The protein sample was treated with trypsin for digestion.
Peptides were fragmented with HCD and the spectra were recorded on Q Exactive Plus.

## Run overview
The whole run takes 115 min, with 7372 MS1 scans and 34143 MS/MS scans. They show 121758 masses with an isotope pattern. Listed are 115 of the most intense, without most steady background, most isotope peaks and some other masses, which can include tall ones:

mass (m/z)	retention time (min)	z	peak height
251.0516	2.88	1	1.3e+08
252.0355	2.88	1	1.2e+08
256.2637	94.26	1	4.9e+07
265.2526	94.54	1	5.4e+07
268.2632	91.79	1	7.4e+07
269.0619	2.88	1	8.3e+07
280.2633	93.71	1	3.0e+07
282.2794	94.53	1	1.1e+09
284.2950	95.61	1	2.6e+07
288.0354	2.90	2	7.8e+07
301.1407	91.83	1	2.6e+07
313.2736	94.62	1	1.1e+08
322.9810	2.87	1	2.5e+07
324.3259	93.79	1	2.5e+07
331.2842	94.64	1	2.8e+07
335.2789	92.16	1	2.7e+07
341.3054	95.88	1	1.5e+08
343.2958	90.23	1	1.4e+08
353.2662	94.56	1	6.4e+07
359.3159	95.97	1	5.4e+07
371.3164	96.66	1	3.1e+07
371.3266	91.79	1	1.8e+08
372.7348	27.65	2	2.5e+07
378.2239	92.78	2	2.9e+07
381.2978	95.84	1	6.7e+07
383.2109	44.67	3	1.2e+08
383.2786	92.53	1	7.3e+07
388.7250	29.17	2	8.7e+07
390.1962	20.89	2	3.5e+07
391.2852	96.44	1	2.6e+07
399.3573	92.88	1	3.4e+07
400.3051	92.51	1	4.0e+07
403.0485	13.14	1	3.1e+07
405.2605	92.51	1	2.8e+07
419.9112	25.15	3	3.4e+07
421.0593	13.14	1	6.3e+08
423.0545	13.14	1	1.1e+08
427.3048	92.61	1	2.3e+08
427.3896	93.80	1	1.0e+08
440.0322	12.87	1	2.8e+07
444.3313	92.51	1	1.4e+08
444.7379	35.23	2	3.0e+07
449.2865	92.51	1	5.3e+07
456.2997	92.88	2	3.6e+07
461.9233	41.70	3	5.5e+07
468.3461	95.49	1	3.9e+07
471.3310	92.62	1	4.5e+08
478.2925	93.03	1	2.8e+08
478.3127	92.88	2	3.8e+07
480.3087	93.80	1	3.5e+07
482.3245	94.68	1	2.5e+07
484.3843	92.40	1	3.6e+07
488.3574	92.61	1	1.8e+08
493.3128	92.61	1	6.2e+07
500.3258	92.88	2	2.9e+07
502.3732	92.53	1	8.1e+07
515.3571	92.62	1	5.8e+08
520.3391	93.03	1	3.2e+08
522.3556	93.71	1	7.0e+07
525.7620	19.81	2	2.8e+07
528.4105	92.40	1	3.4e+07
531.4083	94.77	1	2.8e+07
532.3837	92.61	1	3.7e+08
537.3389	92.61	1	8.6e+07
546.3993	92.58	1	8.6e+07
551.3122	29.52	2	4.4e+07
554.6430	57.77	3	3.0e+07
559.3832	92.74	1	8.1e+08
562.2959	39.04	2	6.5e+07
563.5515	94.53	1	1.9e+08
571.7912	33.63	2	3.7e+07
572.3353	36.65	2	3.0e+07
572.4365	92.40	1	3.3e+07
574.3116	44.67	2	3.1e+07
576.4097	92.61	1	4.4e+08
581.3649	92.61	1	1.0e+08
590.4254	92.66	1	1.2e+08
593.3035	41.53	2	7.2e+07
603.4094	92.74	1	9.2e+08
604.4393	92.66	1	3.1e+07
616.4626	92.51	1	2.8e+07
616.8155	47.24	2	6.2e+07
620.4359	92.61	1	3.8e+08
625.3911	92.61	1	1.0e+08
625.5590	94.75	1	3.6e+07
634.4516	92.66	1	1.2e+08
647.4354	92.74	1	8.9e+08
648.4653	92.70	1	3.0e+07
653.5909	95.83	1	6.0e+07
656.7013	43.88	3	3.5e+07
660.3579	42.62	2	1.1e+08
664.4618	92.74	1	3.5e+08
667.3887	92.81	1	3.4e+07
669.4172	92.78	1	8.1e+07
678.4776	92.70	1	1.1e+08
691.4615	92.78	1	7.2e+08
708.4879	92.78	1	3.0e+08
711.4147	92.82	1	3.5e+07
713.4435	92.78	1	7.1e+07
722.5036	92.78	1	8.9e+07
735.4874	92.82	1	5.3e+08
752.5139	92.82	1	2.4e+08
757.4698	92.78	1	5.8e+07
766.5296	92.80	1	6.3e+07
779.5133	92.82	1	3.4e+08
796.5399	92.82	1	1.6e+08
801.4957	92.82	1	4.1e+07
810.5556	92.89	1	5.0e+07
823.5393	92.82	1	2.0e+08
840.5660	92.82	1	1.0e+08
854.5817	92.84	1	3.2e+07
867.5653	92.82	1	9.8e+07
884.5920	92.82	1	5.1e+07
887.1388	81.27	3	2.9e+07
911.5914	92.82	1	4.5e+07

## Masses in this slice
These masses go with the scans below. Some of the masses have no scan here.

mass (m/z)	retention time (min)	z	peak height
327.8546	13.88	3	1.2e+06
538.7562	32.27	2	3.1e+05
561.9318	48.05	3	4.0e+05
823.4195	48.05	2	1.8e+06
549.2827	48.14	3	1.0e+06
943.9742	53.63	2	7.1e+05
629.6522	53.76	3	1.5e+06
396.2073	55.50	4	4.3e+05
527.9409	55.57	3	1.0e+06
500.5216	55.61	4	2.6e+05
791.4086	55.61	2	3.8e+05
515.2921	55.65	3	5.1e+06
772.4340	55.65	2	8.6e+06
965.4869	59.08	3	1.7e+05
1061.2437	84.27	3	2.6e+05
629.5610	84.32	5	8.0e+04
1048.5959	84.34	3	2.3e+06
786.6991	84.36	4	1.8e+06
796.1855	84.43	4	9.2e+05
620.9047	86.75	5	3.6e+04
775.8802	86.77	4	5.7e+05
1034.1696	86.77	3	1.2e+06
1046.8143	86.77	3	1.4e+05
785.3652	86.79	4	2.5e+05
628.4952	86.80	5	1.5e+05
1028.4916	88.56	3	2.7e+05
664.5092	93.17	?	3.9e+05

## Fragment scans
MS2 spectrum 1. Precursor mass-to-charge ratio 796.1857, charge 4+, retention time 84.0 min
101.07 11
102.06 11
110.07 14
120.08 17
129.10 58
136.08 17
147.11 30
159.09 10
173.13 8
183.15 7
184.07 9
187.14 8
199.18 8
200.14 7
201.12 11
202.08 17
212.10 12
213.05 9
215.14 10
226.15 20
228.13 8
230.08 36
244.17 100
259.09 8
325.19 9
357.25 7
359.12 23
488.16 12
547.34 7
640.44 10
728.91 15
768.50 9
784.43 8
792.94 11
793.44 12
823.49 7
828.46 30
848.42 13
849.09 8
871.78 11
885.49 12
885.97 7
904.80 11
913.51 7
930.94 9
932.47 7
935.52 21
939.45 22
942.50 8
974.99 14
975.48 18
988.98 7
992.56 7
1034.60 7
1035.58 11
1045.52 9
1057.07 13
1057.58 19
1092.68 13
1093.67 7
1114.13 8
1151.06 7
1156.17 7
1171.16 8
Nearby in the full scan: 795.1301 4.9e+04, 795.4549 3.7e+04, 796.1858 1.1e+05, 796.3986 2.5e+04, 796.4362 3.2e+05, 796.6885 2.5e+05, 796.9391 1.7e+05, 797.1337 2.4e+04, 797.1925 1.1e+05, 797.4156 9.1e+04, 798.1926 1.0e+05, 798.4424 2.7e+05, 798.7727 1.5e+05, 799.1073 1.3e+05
Fragment matches: -
Putative IDs: unassigned

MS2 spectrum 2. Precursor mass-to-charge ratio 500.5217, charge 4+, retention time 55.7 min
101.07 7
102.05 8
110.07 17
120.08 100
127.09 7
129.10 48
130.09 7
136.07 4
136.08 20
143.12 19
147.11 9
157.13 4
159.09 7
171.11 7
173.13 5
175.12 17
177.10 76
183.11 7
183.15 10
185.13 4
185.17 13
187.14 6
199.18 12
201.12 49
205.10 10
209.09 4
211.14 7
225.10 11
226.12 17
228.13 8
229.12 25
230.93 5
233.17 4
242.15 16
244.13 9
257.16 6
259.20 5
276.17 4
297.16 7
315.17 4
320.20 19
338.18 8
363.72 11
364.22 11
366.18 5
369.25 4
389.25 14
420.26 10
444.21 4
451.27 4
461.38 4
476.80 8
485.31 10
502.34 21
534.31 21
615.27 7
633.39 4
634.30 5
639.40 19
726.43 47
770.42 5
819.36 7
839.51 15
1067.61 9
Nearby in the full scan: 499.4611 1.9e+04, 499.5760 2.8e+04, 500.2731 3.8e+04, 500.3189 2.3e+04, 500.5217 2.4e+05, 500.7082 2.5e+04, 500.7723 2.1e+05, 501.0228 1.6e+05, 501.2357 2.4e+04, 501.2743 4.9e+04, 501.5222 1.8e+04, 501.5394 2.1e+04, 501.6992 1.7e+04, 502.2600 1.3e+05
Fragment matches: 102.05 is Imm-E, 110.07 is Imm-H, 120.08 is Imm-F, 143.12 is int(GI-CO), 171.11 is int(GI), 173.13 is int(IS-CO), 175.12 is y1, 177.10 is a2, 183.11 is int(IS-H2O), 201.12 is int(IS), 205.10 is b2, 225.10 is int(SH), 228.13 is int(GGI), 229.12 is int(ID), 244.13 is int(DK), 276.17 is y2, 315.17 is int(DKA), 320.20 is y5²⁺, 338.18 is int(ISH), 363.72 is y6²⁺, 389.25 is y3, 420.26 is y7²⁺, 451.27 is y13³⁺, 476.80 is y8²⁺, 485.31 is y4-NH3, 502.34 is y4, 534.31 is y9²⁺, 639.40 is y5, 726.43 is y6, 819.36 is b9, 839.51 is y7, 1067.61 is y9
Putative IDs:
1. GFDKAEGGGIDLISHIITR - near certain, 99%

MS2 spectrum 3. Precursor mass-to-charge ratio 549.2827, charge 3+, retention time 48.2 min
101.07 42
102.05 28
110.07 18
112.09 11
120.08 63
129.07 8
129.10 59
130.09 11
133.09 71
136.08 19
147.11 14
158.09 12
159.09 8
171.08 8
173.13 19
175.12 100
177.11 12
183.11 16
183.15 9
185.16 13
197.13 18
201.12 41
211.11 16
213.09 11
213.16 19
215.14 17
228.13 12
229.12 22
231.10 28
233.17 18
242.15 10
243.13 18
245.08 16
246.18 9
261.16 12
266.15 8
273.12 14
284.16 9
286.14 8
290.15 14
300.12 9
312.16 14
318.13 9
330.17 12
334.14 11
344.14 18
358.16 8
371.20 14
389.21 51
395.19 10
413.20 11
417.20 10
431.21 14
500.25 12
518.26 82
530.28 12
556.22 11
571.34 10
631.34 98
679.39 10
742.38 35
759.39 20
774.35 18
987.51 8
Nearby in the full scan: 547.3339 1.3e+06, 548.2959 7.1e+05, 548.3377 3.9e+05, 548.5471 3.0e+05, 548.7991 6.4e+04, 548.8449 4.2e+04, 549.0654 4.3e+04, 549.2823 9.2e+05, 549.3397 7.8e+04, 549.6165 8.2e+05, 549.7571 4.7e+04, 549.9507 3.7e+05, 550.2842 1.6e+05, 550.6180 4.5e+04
Fragment matches: 101.07 is Imm-Q, 102.05 is Imm-E, 112.09 is Imm-R-NH3, 158.09 is y1-NH3, 173.13 is a2, 175.12 is y1, 183.11 is b2-H2O, 201.12 is b2, 211.11 is int(EV-H2O), 213.09 is int(TE-H2O), 215.14 is int(LE-CO), 229.12 is int(EV), 231.10 is int(TE), 242.15 is int(LQ), 243.13 is int(LE), 245.08 is int(ED), 273.12 is y2-NH3, 284.16 is b3-H2O, 290.15 is y2, 300.12 is int(STE-H2O), 312.16 is int(TEV-H2O), 318.13 is int(STE), 330.17 is int(TEV), 344.14 is int(VED), 358.16 is int(EVE), 371.20 is y6-H2O²⁺, 389.21 is y3, 413.20 is b4-H2O, 417.20 is int(STEV), 431.21 is b4, 500.25 is y4-H2O, 518.26 is y4, 530.28 is b5, 631.34 is y5, 742.38 is y6-NH3, 759.39 is y6, 774.35 is b7, 987.51 is y8
Putative IDs:
1. LSTEVEDLQLEVDR - near certain, 99%

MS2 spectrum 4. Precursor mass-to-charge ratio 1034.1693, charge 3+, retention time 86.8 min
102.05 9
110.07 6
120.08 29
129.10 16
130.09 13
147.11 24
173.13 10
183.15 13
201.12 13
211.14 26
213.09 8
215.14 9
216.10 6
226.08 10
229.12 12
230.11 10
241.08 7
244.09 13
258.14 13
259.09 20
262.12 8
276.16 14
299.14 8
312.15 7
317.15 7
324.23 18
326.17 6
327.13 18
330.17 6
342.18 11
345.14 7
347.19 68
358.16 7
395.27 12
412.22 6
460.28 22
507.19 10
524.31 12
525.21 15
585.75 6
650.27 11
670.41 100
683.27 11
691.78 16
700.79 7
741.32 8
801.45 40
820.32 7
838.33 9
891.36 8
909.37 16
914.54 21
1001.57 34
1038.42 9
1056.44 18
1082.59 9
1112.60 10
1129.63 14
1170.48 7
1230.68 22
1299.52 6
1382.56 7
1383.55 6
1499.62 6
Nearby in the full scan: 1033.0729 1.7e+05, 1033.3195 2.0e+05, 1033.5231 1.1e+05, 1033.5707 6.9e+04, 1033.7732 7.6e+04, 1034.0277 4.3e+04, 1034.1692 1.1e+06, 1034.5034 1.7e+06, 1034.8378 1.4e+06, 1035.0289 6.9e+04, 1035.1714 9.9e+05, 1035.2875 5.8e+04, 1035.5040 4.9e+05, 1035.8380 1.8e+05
Fragment matches: 102.05 is a1, 110.07 is Imm-H, 120.08 is Imm-F, 129.10 is y1-H2O, 130.09 is y1-NH3, 147.11 is y1, 173.13 is int(TV-CO), 183.15 is int(PL-CO), 201.12 is int(TV), 211.14 is int(PL), 215.14 is int(LT), 216.10 is a2, 226.08 is b2-H2O, 229.12 is int(VE), 230.11 is int(TQ), 241.08 is int(EE-H2O), 244.09 is b2, 258.14 is y2-H2O, 259.09 is int(EE), 262.12 is int(FN), 276.16 is y2, 299.14 is int(TQS-H2O), 317.15 is int(TQS), 324.23 is int(PLI), 327.13 is int(NET-H2O), 330.17 is y3-NH3, 342.18 is int(LMP), 345.14 is int(NET), 347.19 is y3, 358.16 is int(VEE), 395.27 is int(PLIA), 460.28 is y4, 507.19 is b5-H2O, 524.31 is int(PLIAE), 525.21 is b5, 585.75 is b11²⁺, 650.27 is b12²⁺, 670.41 is y6, 691.78 is b13-H2O²⁺, 700.79 is b13²⁺, 741.32 is b14-H2O²⁺, 801.45 is y7, 820.32 is b8-H2O, 838.33 is b8, 891.36 is b9-H2O, 909.37 is b9, 914.54 is y8, 1001.57 is y9, 1038.42 is b10-H2O, 1056.44 is b10, 1112.60 is y10-NH3, 1129.63 is y10, 1170.48 is b11, 1230.68 is y11, 1299.52 is b12, 1382.56 is b13-H2O, 1383.55 is b13-NH3
Putative IDs:
1. ENGHSPSEAFNETVEELTQSLMPLIAEK - near certain, 99%

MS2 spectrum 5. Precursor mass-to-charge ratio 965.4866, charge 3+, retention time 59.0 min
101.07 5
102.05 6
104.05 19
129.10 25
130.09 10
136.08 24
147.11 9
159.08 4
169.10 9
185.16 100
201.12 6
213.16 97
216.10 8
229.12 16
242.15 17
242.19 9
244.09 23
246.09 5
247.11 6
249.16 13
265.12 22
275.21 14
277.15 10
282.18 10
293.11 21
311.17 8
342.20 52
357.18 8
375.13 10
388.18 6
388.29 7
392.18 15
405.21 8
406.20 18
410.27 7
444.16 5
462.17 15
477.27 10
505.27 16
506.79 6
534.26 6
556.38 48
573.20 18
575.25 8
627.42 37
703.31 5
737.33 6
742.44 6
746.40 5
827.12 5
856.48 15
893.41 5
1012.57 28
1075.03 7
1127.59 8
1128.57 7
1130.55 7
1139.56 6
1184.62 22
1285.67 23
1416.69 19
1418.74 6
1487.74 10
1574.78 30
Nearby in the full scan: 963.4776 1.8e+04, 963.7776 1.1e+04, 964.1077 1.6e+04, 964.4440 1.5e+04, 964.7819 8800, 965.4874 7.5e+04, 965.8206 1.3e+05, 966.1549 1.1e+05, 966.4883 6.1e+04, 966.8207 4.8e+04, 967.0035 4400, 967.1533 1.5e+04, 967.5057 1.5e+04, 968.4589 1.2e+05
Fragment matches: 101.07 is Imm-Q, 102.05 is Imm-E, 104.05 is Imm-M, 129.10 is y1-H2O, 130.09 is y1-NH3, 147.11 is y1, 159.08 is int(SA), 169.10 is int(AP), 185.16 is a2, 201.12 is int(IS), 213.16 is b2, 216.10 is int(QS), 229.12 is int(VE), 242.15 is int(LQ), 242.19 is int(LK), 244.09 is int(NE), 275.21 is y2, 282.18 is int(PAL), 342.20 is b3, 357.18 is int(NEI), 388.29 is y3, 410.27 is int(PALK), 506.79 is y10²⁺, 556.38 is y5, 627.42 is y6, 742.44 is y7, 856.48 is y8, 1012.57 is y10, 1127.59 is y11, 1184.62 is y12, 1285.67 is y13, 1416.69 is y14, 1487.74 is y15, 1574.78 is y16
Putative IDs:
1. IVEFLQSM(ox)NEISAMTGDGVNDAPALKK - near certain, 99%

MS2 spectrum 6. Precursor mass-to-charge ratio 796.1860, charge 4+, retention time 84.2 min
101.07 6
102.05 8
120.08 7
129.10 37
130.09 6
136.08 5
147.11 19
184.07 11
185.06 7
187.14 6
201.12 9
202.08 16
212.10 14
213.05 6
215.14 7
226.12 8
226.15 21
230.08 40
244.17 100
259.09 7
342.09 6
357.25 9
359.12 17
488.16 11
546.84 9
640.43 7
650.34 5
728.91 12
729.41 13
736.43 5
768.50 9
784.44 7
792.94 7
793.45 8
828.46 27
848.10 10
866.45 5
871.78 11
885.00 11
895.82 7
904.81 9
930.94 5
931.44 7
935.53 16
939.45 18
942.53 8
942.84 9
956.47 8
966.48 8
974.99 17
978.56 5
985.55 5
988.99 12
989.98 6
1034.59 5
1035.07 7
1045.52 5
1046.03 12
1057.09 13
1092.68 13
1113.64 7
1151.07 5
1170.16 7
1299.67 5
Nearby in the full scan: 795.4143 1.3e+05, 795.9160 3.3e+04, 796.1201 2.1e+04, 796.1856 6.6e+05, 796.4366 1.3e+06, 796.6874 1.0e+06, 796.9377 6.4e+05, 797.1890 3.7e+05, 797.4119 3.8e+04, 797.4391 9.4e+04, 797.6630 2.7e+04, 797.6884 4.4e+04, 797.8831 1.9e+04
Fragment matches: -
Putative IDs: no confident match

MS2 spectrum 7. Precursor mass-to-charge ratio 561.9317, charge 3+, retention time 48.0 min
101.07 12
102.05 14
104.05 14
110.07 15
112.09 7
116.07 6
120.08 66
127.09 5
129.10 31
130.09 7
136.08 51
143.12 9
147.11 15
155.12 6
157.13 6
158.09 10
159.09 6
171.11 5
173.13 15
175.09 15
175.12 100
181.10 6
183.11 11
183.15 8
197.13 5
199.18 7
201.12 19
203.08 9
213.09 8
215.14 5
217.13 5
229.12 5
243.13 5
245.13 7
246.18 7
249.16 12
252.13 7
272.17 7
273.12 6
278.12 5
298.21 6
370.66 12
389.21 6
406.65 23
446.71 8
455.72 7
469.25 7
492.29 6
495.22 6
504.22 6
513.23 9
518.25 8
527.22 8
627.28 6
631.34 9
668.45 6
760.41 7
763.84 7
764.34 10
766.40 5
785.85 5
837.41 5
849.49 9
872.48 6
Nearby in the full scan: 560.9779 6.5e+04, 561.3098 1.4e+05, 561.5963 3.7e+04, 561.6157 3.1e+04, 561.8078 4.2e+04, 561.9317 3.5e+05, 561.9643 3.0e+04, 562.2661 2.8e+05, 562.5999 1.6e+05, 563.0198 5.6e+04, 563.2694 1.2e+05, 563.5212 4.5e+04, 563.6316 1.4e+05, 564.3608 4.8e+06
Relative to scan 3, this peptide measures about 37.95 Da heavier. The peaks in common include scan 3's b2, y1, y3, y4 and y5.
Fragment matches: 101.07 is Imm-Q, 102.05 is Imm-E, 112.09 is Imm-R-NH3, 158.09 is y1-NH3, 173.13 is a2, 175.12 is y1, 183.11 is b2-H2O, 201.12 is b2, 273.12 is y2-NH3, 389.21 is y3, 504.22 is y8-H2O²⁺, 513.23 is y8²⁺, 518.25 is y4, 627.28 is y10²⁺, 631.34 is y5, 785.85 is y13²⁺, 872.48 is y7
Putative IDs:
1. LSTEVEDLQLEVDR, carrying a calcium ion in place of two protons (+37.947 Da) at an undetermined site - very likely, 90%

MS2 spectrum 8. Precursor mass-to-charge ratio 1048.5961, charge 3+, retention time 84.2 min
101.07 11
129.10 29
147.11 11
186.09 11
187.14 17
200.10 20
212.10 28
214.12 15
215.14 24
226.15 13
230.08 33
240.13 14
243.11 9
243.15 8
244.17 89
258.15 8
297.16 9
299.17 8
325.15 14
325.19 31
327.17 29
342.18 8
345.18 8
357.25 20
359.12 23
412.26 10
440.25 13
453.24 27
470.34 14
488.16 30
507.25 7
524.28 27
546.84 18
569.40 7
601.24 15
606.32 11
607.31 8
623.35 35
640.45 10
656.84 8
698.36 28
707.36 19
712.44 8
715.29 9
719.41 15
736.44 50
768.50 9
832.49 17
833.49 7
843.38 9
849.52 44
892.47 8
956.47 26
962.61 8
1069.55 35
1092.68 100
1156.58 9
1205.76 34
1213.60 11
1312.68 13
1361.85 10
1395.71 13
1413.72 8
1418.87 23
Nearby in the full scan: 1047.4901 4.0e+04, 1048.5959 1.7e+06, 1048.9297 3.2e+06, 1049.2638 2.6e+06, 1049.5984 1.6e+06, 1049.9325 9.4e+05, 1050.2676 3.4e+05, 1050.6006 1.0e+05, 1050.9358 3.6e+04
Fragment matches: 101.07 is Imm-Q, 129.10 is y1-H2O, 147.11 is y1, 186.09 is int(QG), 187.14 is int(TI-CO), 200.10 is int(AQ), 212.10 is int(PN), 214.12 is int(GGV), 215.14 is int(TI), 226.15 is y2-H2O, 230.08 is b2, 240.13 is int(LSG-H2O), 243.11 is int(QGG), 243.15 is int(NK), 244.17 is y2, 258.15 is int(LSG), 299.17 is int(QAV), 325.19 is int(LPN), 342.18 is int(QGGV), 345.18 is int(SGVT), 357.25 is y3, 359.12 is b3, 412.26 is int(IQAV), 453.24 is int(PNIQ), 470.34 is y4, 488.16 is b4, 524.28 is int(PNIQA), 546.84 is y10²⁺, 569.40 is y5, 601.24 is b5, 607.31 is b11²⁺, 623.35 is int(PNIQAV), 640.45 is y6, 656.84 is b12²⁺, 698.36 is b13-H2O²⁺, 707.36 is b13²⁺, 715.29 is b6, 768.50 is y7, 843.38 is b7, 956.47 is b8, 1069.55 is b9, 1092.68 is y10, 1156.58 is b10, 1205.76 is y11, 1213.60 is b11, 1312.68 is b12, 1361.85 is y13, 1395.71 is b13-H2O, 1413.72 is b13, 1418.87 is y14
Putative IDs:
1. NDEELNKLLSGVTIAQGGVLPNIQAVLLPK - near certain, 99%

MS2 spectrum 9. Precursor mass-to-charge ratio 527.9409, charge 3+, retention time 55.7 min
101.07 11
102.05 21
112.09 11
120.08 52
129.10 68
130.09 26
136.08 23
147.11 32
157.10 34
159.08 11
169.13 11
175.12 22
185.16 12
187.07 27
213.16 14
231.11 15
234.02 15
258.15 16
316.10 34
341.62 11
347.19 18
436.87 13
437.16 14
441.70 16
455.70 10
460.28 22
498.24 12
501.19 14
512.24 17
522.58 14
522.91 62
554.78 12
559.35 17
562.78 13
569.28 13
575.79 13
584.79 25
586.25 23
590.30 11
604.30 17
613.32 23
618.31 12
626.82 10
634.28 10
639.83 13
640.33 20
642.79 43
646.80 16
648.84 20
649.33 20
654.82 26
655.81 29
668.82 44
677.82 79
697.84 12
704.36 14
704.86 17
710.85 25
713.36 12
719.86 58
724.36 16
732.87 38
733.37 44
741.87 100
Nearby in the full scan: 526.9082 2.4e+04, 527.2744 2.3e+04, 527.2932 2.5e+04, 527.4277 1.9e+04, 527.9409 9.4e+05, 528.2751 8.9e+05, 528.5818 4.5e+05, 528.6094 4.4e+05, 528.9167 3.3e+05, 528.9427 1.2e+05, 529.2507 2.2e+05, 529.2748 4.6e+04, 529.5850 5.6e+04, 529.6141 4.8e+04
Fragment matches: 102.05 is Imm-E, 129.10 is a2, 130.09 is y1-NH3, 147.11 is y1, 157.10 is b2, 258.15 is a3, 347.19 is y3, 460.28 is y4, 559.35 is y5, 613.32 is y11²⁺, 639.83 is y12-H2O²⁺, 640.33 is y12-NH3²⁺, 648.84 is y12²⁺, 704.36 is y13-H2O²⁺, 704.86 is y13-H2O²⁺ 13C, 713.36 is y13²⁺, 732.87 is y14-H2O²⁺, 733.37 is y14-NH3²⁺, 741.87 is y14²⁺
Putative IDs:
1. VGEATETALIVLAEK with a calcium ion in place of two protons (+37.947 Da) (unlocalised) - very likely, 90%

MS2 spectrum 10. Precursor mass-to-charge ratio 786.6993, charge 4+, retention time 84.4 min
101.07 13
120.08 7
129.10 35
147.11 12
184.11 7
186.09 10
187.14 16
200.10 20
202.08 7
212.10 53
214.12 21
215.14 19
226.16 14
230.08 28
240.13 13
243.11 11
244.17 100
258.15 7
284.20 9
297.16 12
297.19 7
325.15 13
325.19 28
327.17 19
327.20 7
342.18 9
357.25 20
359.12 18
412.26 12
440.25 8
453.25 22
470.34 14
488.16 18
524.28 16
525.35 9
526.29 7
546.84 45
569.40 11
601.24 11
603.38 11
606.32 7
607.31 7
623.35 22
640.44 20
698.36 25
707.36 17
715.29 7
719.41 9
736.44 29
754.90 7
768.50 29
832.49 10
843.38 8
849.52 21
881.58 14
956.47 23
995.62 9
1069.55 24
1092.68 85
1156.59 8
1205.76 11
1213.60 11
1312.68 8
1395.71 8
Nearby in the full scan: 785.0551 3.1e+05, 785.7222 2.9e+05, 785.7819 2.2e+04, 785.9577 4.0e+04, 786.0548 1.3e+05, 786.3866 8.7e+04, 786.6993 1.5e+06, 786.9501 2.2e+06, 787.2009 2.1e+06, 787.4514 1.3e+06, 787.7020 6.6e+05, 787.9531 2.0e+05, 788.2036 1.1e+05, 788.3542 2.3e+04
The same neutral mass as scan 8, in a different charge state and at about the same time. The peaks in common include that scan's y3, y4, y5, y6, y7, y10, y10²⁺ and y11.
Fragment matches: 101.07 is Imm-Q, 129.10 is y1-H2O, 147.11 is y1, 184.11 is int(PN-CO), 186.09 is int(QG), 187.14 is int(TI-CO), 200.10 is int(AQ), 202.08 is a2, 212.10 is int(PN), 214.12 is int(GGV), 215.14 is int(TI), 226.16 is y2-H2O, 230.08 is b2, 240.13 is int(LSG-H2O), 243.11 is int(QGG), 244.17 is y2, 258.15 is int(LSG), 284.20 is int(AVL), 325.19 is int(LPN), 327.20 is int(GGVL), 342.18 is int(QGGV), 357.25 is y3, 359.12 is b3, 412.26 is int(IQAV), 453.25 is int(PNIQ), 470.34 is y4, 488.16 is b4, 524.28 is int(PNIQA), 546.84 is y10²⁺, 569.40 is y5, 601.24 is b5, 603.38 is y11²⁺, 607.31 is b11²⁺, 623.35 is int(PNIQAV), 640.44 is y6, 698.36 is b13-H2O²⁺, 707.36 is b13²⁺, 715.29 is b6, 754.90 is b14-H2O²⁺, 768.50 is y7, 843.38 is b7, 881.58 is y8, 956.47 is b8, 995.62 is y9, 1069.55 is b9, 1092.68 is y10, 1156.59 is b10, 1205.76 is y11, 1213.60 is b11, 1312.68 is b12, 1395.71 is b13-H2O
Putative IDs:
1. NDEELNKLLSGVTIAQGGVLPNIQAVLLPK - near certain, 99%

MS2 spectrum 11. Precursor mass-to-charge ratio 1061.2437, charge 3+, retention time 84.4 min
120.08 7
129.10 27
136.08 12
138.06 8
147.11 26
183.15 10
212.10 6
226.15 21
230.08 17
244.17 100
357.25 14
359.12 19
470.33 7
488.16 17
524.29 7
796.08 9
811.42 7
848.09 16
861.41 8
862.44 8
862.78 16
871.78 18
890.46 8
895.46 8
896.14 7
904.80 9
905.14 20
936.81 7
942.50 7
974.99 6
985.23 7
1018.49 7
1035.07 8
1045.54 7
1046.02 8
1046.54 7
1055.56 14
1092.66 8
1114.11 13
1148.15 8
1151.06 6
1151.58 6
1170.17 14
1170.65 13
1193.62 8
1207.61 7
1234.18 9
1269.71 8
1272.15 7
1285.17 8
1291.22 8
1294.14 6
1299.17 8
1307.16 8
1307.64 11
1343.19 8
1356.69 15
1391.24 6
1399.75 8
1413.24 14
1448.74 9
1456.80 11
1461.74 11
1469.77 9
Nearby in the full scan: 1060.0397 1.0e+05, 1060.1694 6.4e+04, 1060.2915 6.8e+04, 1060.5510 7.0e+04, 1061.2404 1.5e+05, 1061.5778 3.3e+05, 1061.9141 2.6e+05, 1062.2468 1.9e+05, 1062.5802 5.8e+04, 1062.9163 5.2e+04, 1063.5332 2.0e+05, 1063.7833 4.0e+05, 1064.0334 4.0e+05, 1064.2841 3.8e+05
Fragment matches: -
Putative IDs: no confident match

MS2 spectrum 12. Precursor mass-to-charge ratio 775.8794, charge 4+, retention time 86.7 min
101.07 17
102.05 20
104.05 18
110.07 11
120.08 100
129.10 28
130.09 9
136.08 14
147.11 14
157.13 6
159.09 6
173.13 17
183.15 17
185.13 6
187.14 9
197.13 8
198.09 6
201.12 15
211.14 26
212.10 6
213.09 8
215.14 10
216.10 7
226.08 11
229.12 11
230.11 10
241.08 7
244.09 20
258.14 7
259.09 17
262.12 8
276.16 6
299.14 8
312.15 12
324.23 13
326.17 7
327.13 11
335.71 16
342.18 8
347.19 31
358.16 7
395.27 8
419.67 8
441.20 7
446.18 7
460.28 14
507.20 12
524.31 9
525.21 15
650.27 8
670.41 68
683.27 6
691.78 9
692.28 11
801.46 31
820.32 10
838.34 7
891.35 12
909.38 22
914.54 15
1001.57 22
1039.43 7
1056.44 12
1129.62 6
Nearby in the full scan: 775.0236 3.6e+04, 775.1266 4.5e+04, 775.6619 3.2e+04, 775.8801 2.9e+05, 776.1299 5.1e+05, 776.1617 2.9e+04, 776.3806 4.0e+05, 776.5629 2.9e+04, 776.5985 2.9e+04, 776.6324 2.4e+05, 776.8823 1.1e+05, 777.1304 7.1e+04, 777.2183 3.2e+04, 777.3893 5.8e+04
The same neutral mass as scan 4, at another charge and at about the same time. Recurring here: scan 4's y2, y3, y4, y6, y7, y8, y9 and y10.
Fragment matches: 101.07 is Imm-Q, 102.05 is a1, 104.05 is Imm-M, 110.07 is Imm-H, 120.08 is Imm-F, 129.10 is y1-H2O, 130.09 is y1-NH3, 147.11 is y1, 157.13 is int(IA-CO), 173.13 is int(TV-CO), 183.15 is int(PL-CO), 185.13 is int(IA), 187.14 is int(LT-CO), 197.13 is int(LT-H2O), 201.12 is int(TV), 211.14 is int(PL), 212.10 is int(TQ-H2O), 215.14 is int(LT), 216.10 is a2, 226.08 is b2-H2O, 229.12 is int(VE), 230.11 is int(TQ), 241.08 is int(EE-H2O), 244.09 is b2, 258.14 is y2-H2O, 259.09 is int(EE), 262.12 is int(FN), 276.16 is y2, 324.23 is int(PLI), 335.71 is y6²⁺, 342.18 is int(LMP), 347.19 is y3, 358.16 is int(VEE), 395.27 is int(PLIA), 419.67 is b8²⁺, 446.18 is b9-H2O²⁺, 460.28 is y4, 507.20 is b5-H2O, 524.31 is int(PLIAE), 525.21 is b5, 650.27 is b12²⁺, 670.41 is y6, 691.78 is b13-H2O²⁺, 692.28 is b13-NH3²⁺, 801.46 is y7, 820.32 is b8-H2O, 838.34 is b8, 891.35 is b9-H2O, 909.38 is b9, 914.54 is y8, 1001.57 is y9, 1056.44 is b10, 1129.62 is y10
Putative IDs:
1. ENGHSPSEAFNETVEELTQSLMPLIAEK - near certain, 99%

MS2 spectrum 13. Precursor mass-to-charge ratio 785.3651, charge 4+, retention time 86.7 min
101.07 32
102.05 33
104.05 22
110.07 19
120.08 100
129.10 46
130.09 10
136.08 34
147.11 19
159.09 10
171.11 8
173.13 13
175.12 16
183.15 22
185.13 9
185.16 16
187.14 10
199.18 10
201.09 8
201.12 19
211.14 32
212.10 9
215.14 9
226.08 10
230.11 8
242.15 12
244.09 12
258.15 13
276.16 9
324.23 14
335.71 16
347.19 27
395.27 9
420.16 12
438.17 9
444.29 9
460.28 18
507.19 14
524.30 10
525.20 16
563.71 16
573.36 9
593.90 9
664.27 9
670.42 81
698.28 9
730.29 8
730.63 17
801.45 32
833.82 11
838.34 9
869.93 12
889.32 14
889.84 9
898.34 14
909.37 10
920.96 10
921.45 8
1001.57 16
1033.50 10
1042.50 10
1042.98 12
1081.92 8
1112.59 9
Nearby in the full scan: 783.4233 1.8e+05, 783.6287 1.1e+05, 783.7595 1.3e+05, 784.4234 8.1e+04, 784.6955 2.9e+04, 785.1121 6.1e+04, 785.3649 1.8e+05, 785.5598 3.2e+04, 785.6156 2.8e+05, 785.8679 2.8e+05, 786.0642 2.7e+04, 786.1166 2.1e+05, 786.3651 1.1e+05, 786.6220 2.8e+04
Against scan 12, this peptide measures about 37.94 Da heavier. Recurring here: scan 12's y1, y2, y3, y4, y6, y6²⁺, y7 and y9.
Fragment matches: 101.07 is Imm-Q, 102.05 is a1, 104.05 is Imm-M, 110.07 is Imm-H, 120.08 is Imm-F, 129.10 is y1-H2O, 130.09 is y1-NH3, 147.11 is y1, 173.13 is int(TV-CO), 183.15 is int(PL-CO), 185.13 is int(IA), 187.14 is int(LT-CO), 201.09 is int(EA), 201.12 is int(TV), 211.14 is int(PL), 212.10 is int(TQ-H2O), 215.14 is int(LT), 226.08 is b2-H2O, 230.11 is int(TQ), 244.09 is b2, 258.15 is y2-H2O, 276.16 is y2, 324.23 is int(PLI), 335.71 is y6²⁺, 347.19 is y3, 395.27 is int(PLIA), 420.16 is b4-H2O, 438.17 is b4, 460.28 is y4, 507.19 is b5-H2O, 525.20 is b5, 573.36 is y5, 670.42 is y6, 801.45 is y7, 833.82 is b15²⁺, 838.34 is b8, 869.93 is y15²⁺, 889.32 is b16-H2O²⁺, 889.84 is b16-NH3²⁺, 898.34 is b16²⁺, 909.37 is b9, 1001.57 is y9, 1033.50 is y18-NH3²⁺, 1112.59 is y10-NH3
Putative IDs:
1. ENGHSPSEAFNETVEELTQSLMPLIAEK with a potassium ion in place of a proton (+37.956 Da); the site is not settled - very likely, 90%

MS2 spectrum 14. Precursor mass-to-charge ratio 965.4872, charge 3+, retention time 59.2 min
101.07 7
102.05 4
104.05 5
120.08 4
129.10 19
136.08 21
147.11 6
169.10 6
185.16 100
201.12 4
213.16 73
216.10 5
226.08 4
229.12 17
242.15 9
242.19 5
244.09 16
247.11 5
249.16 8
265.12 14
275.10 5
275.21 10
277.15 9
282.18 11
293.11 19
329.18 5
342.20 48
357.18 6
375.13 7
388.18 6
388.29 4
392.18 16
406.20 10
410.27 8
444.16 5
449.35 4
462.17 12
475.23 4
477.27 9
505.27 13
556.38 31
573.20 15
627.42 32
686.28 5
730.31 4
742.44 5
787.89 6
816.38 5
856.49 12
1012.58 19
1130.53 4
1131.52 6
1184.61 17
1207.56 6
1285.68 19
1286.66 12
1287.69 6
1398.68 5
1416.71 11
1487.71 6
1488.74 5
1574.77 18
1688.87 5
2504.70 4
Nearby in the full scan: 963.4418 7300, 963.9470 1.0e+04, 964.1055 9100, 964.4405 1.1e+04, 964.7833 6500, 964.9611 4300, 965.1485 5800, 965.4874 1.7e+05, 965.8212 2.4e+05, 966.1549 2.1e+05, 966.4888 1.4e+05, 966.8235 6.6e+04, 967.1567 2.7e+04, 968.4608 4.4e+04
The same precursor as scan 5 and at about the same time. Recurring here: scan 5's y6, y7, y8, y10, y12, y13, y14 and y16.
Fragment matches: 101.07 is Imm-Q, 102.05 is Imm-E, 104.05 is Imm-M, 120.08 is Imm-F, 129.10 is y1-H2O, 147.11 is y1, 169.10 is int(AP), 185.16 is a2, 201.12 is int(IS), 213.16 is b2, 216.10 is int(QS), 226.08 is int(NE-H2O), 229.12 is int(VE), 242.15 is int(LQ), 242.19 is int(LK), 244.09 is int(NE), 275.21 is y2, 282.18 is int(PAL), 329.18 is int(LQS), 342.20 is b3, 357.18 is int(NEI), 388.29 is y3, 410.27 is int(PALK), 556.38 is y5, 627.42 is y6, 742.44 is y7, 787.89 is y16²⁺, 856.49 is y8, 1012.58 is y10, 1184.61 is y12, 1207.56 is b10, 1285.68 is y13, 1398.68 is y14-H2O, 1416.71 is y14, 1574.77 is y16
Putative IDs:
1. IVEFLQSM(ox)NEISAMTGDGVNDAPALKK - near certain, 99%

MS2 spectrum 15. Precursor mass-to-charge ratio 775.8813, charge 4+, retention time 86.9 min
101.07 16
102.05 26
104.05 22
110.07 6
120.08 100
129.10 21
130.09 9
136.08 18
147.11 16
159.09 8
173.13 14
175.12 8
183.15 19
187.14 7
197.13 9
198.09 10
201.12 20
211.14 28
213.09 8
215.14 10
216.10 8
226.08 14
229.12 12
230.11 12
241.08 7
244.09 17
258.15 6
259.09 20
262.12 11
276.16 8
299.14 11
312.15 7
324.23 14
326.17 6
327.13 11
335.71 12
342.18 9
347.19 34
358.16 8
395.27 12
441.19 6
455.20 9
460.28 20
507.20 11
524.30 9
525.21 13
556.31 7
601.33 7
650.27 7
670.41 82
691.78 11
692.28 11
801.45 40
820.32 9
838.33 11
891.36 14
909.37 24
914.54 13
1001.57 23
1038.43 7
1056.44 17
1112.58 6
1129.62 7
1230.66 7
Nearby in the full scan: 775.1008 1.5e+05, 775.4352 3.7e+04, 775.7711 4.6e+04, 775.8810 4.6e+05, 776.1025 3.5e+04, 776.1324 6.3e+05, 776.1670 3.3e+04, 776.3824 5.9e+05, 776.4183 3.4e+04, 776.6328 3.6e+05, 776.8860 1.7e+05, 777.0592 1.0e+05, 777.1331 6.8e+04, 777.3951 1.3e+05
The same precursor as scan 12 and at about the same time. The peaks in common include scan 12's y3, y4, y6, y6²⁺, y7, y8, y9 and y10.
Fragment matches: 101.07 is Imm-Q, 102.05 is a1, 104.05 is Imm-M, 110.07 is Imm-H, 120.08 is Imm-F, 129.10 is y1-H2O, 130.09 is y1-NH3, 147.11 is y1, 173.13 is int(TV-CO), 183.15 is int(PL-CO), 187.14 is int(LT-CO), 197.13 is int(LT-H2O), 201.12 is int(TV), 211.14 is int(PL), 215.14 is int(LT), 216.10 is a2, 226.08 is b2-H2O, 229.12 is int(VE), 230.11 is int(TQ), 241.08 is int(EE-H2O), 244.09 is b2, 258.15 is y2-H2O, 259.09 is int(EE), 262.12 is int(FN), 276.16 is y2, 324.23 is int(PLI), 335.71 is y6²⁺, 342.18 is int(LMP), 347.19 is y3, 358.16 is int(VEE), 395.27 is int(PLIA), 460.28 is y4, 507.20 is b5-H2O, 524.30 is int(PLIAE), 525.21 is b5, 556.31 is y10-H2O²⁺, 650.27 is b12²⁺, 670.41 is y6, 691.78 is b13-H2O²⁺, 692.28 is b13-NH3²⁺, 801.45 is y7, 820.32 is b8-H2O, 838.33 is b8, 891.36 is b9-H2O, 909.37 is b9, 914.54 is y8, 1001.57 is y9, 1038.43 is b10-H2O, 1056.44 is b10, 1129.62 is y10, 1230.66 is y11
Putative IDs:
1. ENGHSPSEAFNETVEELTQSLMPLIAEK - very likely, 90%

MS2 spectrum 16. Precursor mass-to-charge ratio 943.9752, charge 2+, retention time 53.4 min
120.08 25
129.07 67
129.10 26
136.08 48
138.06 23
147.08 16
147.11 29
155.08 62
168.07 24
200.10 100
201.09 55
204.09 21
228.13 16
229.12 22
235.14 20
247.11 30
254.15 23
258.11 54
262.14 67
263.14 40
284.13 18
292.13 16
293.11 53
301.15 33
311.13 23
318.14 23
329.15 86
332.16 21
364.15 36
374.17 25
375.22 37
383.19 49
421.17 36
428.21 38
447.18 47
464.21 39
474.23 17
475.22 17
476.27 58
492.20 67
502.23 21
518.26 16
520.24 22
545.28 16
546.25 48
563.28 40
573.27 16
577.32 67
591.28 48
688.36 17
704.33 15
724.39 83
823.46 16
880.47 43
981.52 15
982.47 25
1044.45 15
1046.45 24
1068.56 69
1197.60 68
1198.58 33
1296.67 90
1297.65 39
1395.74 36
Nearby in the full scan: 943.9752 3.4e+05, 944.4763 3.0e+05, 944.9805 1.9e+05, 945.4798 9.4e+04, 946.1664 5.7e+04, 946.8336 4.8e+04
Fragment matches: 120.08 is Imm-F, 129.07 is b2, 129.10 is y1-H2O, 136.08 is Imm-Y, 147.11 is y1, 200.10 is b3, 201.09 is int(AE), 229.12 is int(VE), 235.14 is int(YV-CO), 258.11 is int(GAE), 262.14 is y2, 263.14 is int(YV), 293.11 is int(EY), 301.15 is a4, 311.13 is b4-H2O, 329.15 is b4, 364.15 is int(AEY), 375.22 is y3, 421.17 is int(GAEY), 464.21 is a5, 476.27 is y4, 492.20 is b5, 563.28 is a6, 573.27 is b6-H2O, 577.32 is y5, 591.28 is b6, 724.39 is y6, 823.46 is y7, 880.47 is y8, 981.52 is y9, 1068.56 is y10, 1197.60 is y11, 1296.67 is y12, 1395.74 is y13
Putative IDs:
1. AGAEYVVESTGVFTTIDK - near certain, 99%

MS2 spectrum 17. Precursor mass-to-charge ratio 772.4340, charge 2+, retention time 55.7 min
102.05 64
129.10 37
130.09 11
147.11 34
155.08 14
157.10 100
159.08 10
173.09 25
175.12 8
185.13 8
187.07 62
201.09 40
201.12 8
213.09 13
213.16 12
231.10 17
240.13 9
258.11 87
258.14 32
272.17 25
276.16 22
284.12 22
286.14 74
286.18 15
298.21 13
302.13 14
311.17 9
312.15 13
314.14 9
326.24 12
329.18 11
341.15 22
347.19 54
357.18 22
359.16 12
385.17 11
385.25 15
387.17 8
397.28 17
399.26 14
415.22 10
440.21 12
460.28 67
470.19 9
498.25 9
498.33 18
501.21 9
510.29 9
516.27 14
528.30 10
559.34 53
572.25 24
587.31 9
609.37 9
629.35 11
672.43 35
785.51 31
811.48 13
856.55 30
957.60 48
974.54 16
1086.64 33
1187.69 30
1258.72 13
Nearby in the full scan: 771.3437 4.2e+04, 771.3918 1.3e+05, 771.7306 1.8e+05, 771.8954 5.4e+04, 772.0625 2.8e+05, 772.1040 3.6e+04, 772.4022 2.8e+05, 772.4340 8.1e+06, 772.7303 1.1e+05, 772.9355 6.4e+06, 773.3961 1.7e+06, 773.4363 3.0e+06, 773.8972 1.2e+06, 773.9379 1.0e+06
Compared with scan 9, this peptide measures about 37.95 Da lighter. Recurring here: scan 9's b2, y1, y3, y4 and y5.
Fragment matches: 102.05 is Imm-E, 129.10 is a2, 130.09 is y1-NH3, 147.11 is y1, 155.08 is int(AT-H2O), 157.10 is b2, 159.08 is int(GE-CO), 173.09 is int(AT), 185.13 is int(AL), 187.07 is int(GE), 201.09 is int(EA), 213.09 is int(TE-H2O), 213.16 is int(IV), 231.10 is int(TE), 258.11 is int(GEA), 258.14 is a3, 276.16 is y2, 284.12 is int(EAT-H2O), 286.14 is b3, 286.18 is int(TAL), 298.21 is int(ALI), 302.13 is int(EAT), 326.24 is int(LIV), 329.18 is y3-H2O, 347.19 is y3, 357.18 is b4, 359.16 is int(GEAT), 397.28 is int(ALIV), 399.26 is int(TALI), 415.22 is int(ETAL), 440.21 is b5-H2O, 460.28 is y4, 559.34 is y5, 672.43 is y6, 785.51 is y7, 856.55 is y8, 957.60 is y9, 1086.64 is y10, 1187.69 is y11, 1258.72 is y12
Putative IDs:
1. VGEATETALIVLAEK - near certain, 99%

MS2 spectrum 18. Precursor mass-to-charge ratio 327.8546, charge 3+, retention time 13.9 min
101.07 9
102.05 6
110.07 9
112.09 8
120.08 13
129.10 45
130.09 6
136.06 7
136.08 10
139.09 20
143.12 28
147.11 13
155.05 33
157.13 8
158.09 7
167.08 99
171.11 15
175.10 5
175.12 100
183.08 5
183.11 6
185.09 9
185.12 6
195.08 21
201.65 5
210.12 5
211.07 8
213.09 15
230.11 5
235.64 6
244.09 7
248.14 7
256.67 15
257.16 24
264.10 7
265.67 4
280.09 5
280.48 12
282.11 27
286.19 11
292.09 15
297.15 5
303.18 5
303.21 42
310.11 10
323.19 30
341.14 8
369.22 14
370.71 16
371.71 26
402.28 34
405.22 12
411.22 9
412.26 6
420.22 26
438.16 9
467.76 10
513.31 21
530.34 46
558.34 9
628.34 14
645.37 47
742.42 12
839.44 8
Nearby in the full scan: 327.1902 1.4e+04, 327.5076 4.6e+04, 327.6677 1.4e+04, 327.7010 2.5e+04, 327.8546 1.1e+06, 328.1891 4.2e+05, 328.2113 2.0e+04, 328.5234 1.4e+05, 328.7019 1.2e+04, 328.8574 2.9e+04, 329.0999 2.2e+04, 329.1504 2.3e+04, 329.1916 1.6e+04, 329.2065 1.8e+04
Fragment matches: 101.07 is a1, 112.09 is Imm-R-NH3, 120.08 is b2-H2O²⁺, 158.09 is y1-NH3, 175.12 is y1, 257.16 is b2, 513.31 is y5, 628.34 is y6
Putative IDs:
1. QKPDPAGLR - likely, 65%

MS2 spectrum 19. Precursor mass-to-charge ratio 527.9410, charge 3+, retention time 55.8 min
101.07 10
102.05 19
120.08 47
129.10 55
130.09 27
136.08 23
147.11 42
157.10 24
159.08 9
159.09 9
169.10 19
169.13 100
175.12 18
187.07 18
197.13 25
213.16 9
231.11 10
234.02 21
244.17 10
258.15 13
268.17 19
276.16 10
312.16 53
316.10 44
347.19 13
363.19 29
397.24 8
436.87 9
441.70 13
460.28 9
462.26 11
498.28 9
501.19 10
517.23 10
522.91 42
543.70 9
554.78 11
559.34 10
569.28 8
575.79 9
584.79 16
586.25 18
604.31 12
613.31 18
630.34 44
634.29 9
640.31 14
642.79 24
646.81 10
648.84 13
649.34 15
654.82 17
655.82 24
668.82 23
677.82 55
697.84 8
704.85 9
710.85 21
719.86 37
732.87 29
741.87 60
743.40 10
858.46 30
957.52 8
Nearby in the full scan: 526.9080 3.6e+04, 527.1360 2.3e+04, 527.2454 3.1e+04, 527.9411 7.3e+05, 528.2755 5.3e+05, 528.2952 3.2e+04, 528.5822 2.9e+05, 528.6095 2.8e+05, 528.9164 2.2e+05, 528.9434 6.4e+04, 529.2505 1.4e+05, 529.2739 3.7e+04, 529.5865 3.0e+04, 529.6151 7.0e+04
Same precursor as scan 9 and at about the same time. Recurring here: that scan's b2, y1, y3, y4, y5, y11²⁺, y12²⁺ and y14²⁺.
Fragment matches: 102.05 is Imm-E, 129.10 is a2, 130.09 is y1-NH3, 147.11 is y1, 157.10 is b2, 258.15 is a3, 276.16 is y2, 347.19 is y3, 460.28 is y4, 559.34 is y5, 604.31 is y11-H2O²⁺, 613.31 is y11²⁺, 648.84 is y12²⁺, 649.34 is y12²⁺ 13C, 704.85 is y13-NH3²⁺, 732.87 is y14-H2O²⁺, 741.87 is y14²⁺
Putative IDs:
1. VGEATETALIVLAEK plus a calcium ion in place of two protons (+37.947 Da), site not determined - very likely, 90%

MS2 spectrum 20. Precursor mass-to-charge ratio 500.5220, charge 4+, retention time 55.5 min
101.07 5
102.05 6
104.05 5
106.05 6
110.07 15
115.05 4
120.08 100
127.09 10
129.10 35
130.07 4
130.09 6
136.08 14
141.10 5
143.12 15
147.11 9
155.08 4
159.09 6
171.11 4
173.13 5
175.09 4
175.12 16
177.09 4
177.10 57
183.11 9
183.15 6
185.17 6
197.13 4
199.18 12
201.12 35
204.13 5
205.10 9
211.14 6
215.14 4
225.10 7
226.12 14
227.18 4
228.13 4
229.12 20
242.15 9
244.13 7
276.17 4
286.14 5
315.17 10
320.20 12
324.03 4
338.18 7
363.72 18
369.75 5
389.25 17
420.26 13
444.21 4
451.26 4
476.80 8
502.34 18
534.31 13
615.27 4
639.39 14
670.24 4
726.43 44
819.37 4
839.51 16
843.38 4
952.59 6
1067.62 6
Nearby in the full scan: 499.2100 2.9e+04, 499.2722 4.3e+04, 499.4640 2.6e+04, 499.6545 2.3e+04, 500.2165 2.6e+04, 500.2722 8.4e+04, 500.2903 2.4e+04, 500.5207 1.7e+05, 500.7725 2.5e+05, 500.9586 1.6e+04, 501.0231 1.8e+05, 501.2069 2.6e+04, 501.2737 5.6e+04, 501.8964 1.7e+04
The same precursor as scan 2 and at about the same time. The peaks in common include that scan's y6, y6²⁺, y7, y7²⁺, y8²⁺, y9, y9²⁺ and y13³⁺.
Fragment matches: 102.05 is Imm-E, 110.07 is Imm-H, 115.05 is int(GG), 120.08 is Imm-F, 143.12 is int(GI-CO), 171.11 is int(GI), 173.13 is int(IS-CO), 175.12 is y1, 177.10 is a2, 183.11 is int(IS-H2O), 197.13 is int(IT-H2O), 199.18 is int(LI-CO), 201.12 is int(IS), 205.10 is b2, 215.14 is int(IT), 225.10 is int(SH), 227.18 is int(LI), 228.13 is int(GGI), 229.12 is int(ID), 244.13 is int(DK), 276.17 is y2, 286.14 is int(GID), 315.17 is int(DKA), 320.20 is y5²⁺, 338.18 is int(ISH), 363.72 is y6²⁺, 389.25 is y3, 420.26 is y7²⁺, 444.21 is int(DKAE), 451.26 is y13³⁺, 476.80 is y8²⁺, 502.34 is y4, 534.31 is y9²⁺, 639.39 is y5, 726.43 is y6, 819.37 is b9, 839.51 is y7, 952.59 is y8, 1067.62 is y9
Putative IDs:
1. GFDKAEGGGIDLISHIITR - near certain, 99%

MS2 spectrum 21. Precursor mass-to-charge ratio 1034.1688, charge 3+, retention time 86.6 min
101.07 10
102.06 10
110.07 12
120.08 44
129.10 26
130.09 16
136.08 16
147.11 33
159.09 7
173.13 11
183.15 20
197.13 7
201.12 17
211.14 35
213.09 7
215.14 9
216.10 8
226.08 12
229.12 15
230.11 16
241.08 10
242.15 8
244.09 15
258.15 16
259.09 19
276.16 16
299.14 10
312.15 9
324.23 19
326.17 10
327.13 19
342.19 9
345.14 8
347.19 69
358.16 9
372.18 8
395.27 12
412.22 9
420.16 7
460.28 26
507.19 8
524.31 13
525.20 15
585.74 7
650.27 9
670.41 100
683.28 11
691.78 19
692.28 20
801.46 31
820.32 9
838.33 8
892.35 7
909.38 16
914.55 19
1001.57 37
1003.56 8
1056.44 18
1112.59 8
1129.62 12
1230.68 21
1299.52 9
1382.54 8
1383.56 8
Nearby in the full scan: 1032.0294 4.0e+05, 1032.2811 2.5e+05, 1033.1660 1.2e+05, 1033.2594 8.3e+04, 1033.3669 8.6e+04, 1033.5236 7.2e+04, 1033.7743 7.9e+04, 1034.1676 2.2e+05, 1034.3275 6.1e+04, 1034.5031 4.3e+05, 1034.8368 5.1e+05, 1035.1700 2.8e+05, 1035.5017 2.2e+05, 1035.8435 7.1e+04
The same precursor as scan 4 and at about the same time. Recurring here: that scan's y3, y4, y6, y7, y8, y9, y10 and y11.
Fragment matches: 101.07 is Imm-Q, 102.06 is a1, 110.07 is Imm-H, 120.08 is Imm-F, 129.10 is y1-H2O, 130.09 is y1-NH3, 147.11 is y1, 173.13 is int(TV-CO), 183.15 is int(PL-CO), 197.13 is int(LT-H2O), 201.12 is int(TV), 211.14 is int(PL), 215.14 is int(LT), 216.10 is a2, 226.08 is b2-H2O, 229.12 is int(VE), 230.11 is int(TQ), 241.08 is int(EE-H2O), 244.09 is b2, 258.15 is y2-H2O, 259.09 is int(EE), 276.16 is y2, 324.23 is int(PLI), 327.13 is int(NET-H2O), 342.19 is int(LMP), 345.14 is int(NET), 347.19 is y3, 358.16 is int(VEE), 372.18 is int(EEL), 395.27 is int(PLIA), 420.16 is b4-H2O, 460.28 is y4, 507.19 is b5-H2O, 524.31 is int(PLIAE), 525.20 is b5, 585.74 is b11²⁺, 650.27 is b12²⁺, 670.41 is y6, 691.78 is b13-H2O²⁺, 692.28 is b13-NH3²⁺, 801.46 is y7, 820.32 is b8-H2O, 838.33 is b8, 892.35 is b9-NH3, 909.38 is b9, 914.55 is y8, 1001.57 is y9, 1056.44 is b10, 1112.59 is y10-NH3, 1129.62 is y10, 1230.68 is y11, 1299.52 is b12, 1383.56 is b13-NH3
Putative IDs:
1. ENGHSPSEAFNETVEELTQSLMPLIAEK - near certain, 99%

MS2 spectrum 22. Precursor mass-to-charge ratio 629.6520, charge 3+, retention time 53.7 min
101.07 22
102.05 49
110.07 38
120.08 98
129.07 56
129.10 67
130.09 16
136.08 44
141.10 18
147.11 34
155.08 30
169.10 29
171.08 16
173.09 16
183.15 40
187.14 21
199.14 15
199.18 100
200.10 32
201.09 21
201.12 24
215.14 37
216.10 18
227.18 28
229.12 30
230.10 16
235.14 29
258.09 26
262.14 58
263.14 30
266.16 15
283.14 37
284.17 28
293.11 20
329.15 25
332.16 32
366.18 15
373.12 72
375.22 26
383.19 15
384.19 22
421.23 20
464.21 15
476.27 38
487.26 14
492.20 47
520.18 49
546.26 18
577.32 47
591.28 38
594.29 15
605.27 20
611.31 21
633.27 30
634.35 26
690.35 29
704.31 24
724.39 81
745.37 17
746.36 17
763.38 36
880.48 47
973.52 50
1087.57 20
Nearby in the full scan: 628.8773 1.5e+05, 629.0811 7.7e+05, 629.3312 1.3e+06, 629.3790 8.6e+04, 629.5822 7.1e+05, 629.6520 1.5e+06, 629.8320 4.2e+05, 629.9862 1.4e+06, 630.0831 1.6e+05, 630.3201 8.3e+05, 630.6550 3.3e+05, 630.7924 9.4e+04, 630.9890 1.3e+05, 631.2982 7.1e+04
Same neutral mass as scan 16, at another charge and at about the same time. The peaks in common include that scan's b6, y1, y2, y3, y4, y5, y6 and y8.
Fragment matches: 101.07 is a2, 102.05 is Imm-E, 120.08 is Imm-F, 129.07 is b2, 129.10 is y1-H2O, 130.09 is y1-NH3, 136.08 is Imm-Y, 147.11 is y1, 200.10 is b3, 262.14 is y2, 329.15 is b4, 375.22 is y3, 476.27 is y4, 577.32 is y5, 591.28 is b6, 690.35 is b7, 724.39 is y6, 880.48 is y8
Putative IDs:
1. AGAEYVVESTGVFTTIDK - near certain, 99%

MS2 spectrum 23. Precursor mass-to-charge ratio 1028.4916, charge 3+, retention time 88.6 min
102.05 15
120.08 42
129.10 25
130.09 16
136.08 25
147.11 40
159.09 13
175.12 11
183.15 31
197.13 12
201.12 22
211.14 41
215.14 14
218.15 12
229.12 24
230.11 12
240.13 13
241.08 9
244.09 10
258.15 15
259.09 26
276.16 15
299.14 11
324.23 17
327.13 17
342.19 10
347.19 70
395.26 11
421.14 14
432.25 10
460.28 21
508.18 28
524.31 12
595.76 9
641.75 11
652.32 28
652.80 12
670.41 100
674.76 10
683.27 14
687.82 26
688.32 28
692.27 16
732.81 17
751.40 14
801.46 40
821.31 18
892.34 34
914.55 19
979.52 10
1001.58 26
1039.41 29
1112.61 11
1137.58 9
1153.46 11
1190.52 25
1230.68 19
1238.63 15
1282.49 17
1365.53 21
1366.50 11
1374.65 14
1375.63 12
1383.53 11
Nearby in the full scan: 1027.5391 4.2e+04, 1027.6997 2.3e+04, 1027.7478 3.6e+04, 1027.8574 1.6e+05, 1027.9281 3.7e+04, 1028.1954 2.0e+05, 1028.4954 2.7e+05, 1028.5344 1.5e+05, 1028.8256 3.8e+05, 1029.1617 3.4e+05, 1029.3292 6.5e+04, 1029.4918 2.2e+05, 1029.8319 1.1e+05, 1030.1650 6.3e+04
Against scan 21, the neutral mass is about 17.03 Da lighter. Shared peaks include that scan's y2, y3, y4, y6, y7, y8, y9 and y11. Shifted by that mass: that scan's b5 to 508.18, b8 to 821.31, b9 to 892.34, b10 to 1039.41, b12 to 1282.49.
Fragment matches: 102.05 is a1, 120.08 is Imm-F, 129.10 is y1-H2O, 130.09 is y1-NH3, 147.11 is y1, 183.15 is int(PL-CO), 197.13 is int(LT-H2O), 201.12 is int(TV), 211.14 is int(PL), 215.14 is int(LT), 229.12 is int(VE), 230.11 is int(TQ), 241.08 is int(EE-H2O), 244.09 is int(NE), 258.15 is y2-H2O, 259.09 is int(EE), 276.16 is y2, 324.23 is int(PLI), 342.19 is int(LMP), 347.19 is y3, 395.26 is int(PLIA), 421.14 is b4, 460.28 is y4, 508.18 is b5, 524.31 is int(PLIAE), 641.75 is b12²⁺, 670.41 is y6, 683.27 is b13-H2O²⁺, 692.27 is b7, 732.81 is b14-H2O²⁺, 801.46 is y7, 821.31 is b8, 892.34 is b9, 914.55 is y8, 1001.58 is y9, 1039.41 is b10, 1112.61 is y10-NH3, 1153.46 is b11, 1230.68 is y11, 1282.49 is b12, 1365.53 is b13-H2O, 1366.50 is b13-NH3
Putative IDs:
1. EN(-nh3)GHSPSEAFNETVEELTQSLMPLIAEK - toss-up, 55%

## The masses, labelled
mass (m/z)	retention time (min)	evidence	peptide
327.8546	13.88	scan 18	QKPDPAGLR (uncertain)
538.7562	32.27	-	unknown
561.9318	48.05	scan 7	LSTEVEDLQLEVDR with a calcium ion in place of two protons (+37.947 Da); the site is not settled
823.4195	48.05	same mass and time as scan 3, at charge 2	LSTEVEDLQLEVDR
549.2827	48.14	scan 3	LSTEVEDLQLEVDR
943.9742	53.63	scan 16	AGAEYVVESTGVFTTIDK
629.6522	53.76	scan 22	AGAEYVVESTGVFTTIDK
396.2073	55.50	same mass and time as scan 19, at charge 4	VGEATETALIVLAEK plus a calcium ion in place of two protons (+37.947 Da), site not determined
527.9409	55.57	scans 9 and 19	VGEATETALIVLAEK, carrying a calcium ion in place of two protons (+37.947 Da) at an undetermined site
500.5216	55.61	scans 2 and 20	GFDKAEGGGIDLISHIITR
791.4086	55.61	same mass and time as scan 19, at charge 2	VGEATETALIVLAEK, carrying a calcium ion in place of two protons (+37.947 Da) at an undetermined site
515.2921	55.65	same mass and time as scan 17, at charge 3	VGEATETALIVLAEK
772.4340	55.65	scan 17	VGEATETALIVLAEK
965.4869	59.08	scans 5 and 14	IVEFLQSM(ox)NEISAMTGDGVNDAPALKK
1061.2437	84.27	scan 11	unknown
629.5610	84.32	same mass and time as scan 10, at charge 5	NDEELNKLLSGVTIAQGGVLPNIQAVLLPK
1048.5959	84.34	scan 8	NDEELNKLLSGVTIAQGGVLPNIQAVLLPK
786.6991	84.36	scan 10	NDEELNKLLSGVTIAQGGVLPNIQAVLLPK
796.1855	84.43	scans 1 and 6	unknown
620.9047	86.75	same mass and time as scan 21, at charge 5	ENGHSPSEAFNETVEELTQSLMPLIAEK
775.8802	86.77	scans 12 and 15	ENGHSPSEAFNETVEELTQSLMPLIAEK
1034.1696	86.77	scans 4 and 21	ENGHSPSEAFNETVEELTQSLMPLIAEK
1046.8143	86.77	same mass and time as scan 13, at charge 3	ENGHSPSEAFNETVEELTQSLMPLIAEK, carrying a potassium ion in place of a proton (+37.956 Da) at an undetermined site
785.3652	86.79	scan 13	ENGHSPSEAFNETVEELTQSLMPLIAEK + a potassium ion in place of a proton (+37.956 Da) (site open)
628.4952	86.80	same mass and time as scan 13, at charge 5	ENGHSPSEAFNETVEELTQSLMPLIAEK, carrying a potassium ion in place of a proton (+37.956 Da) at an undetermined site
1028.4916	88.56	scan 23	EN(-nh3)GHSPSEAFNETVEELTQSLMPLIAEK (uncertain)
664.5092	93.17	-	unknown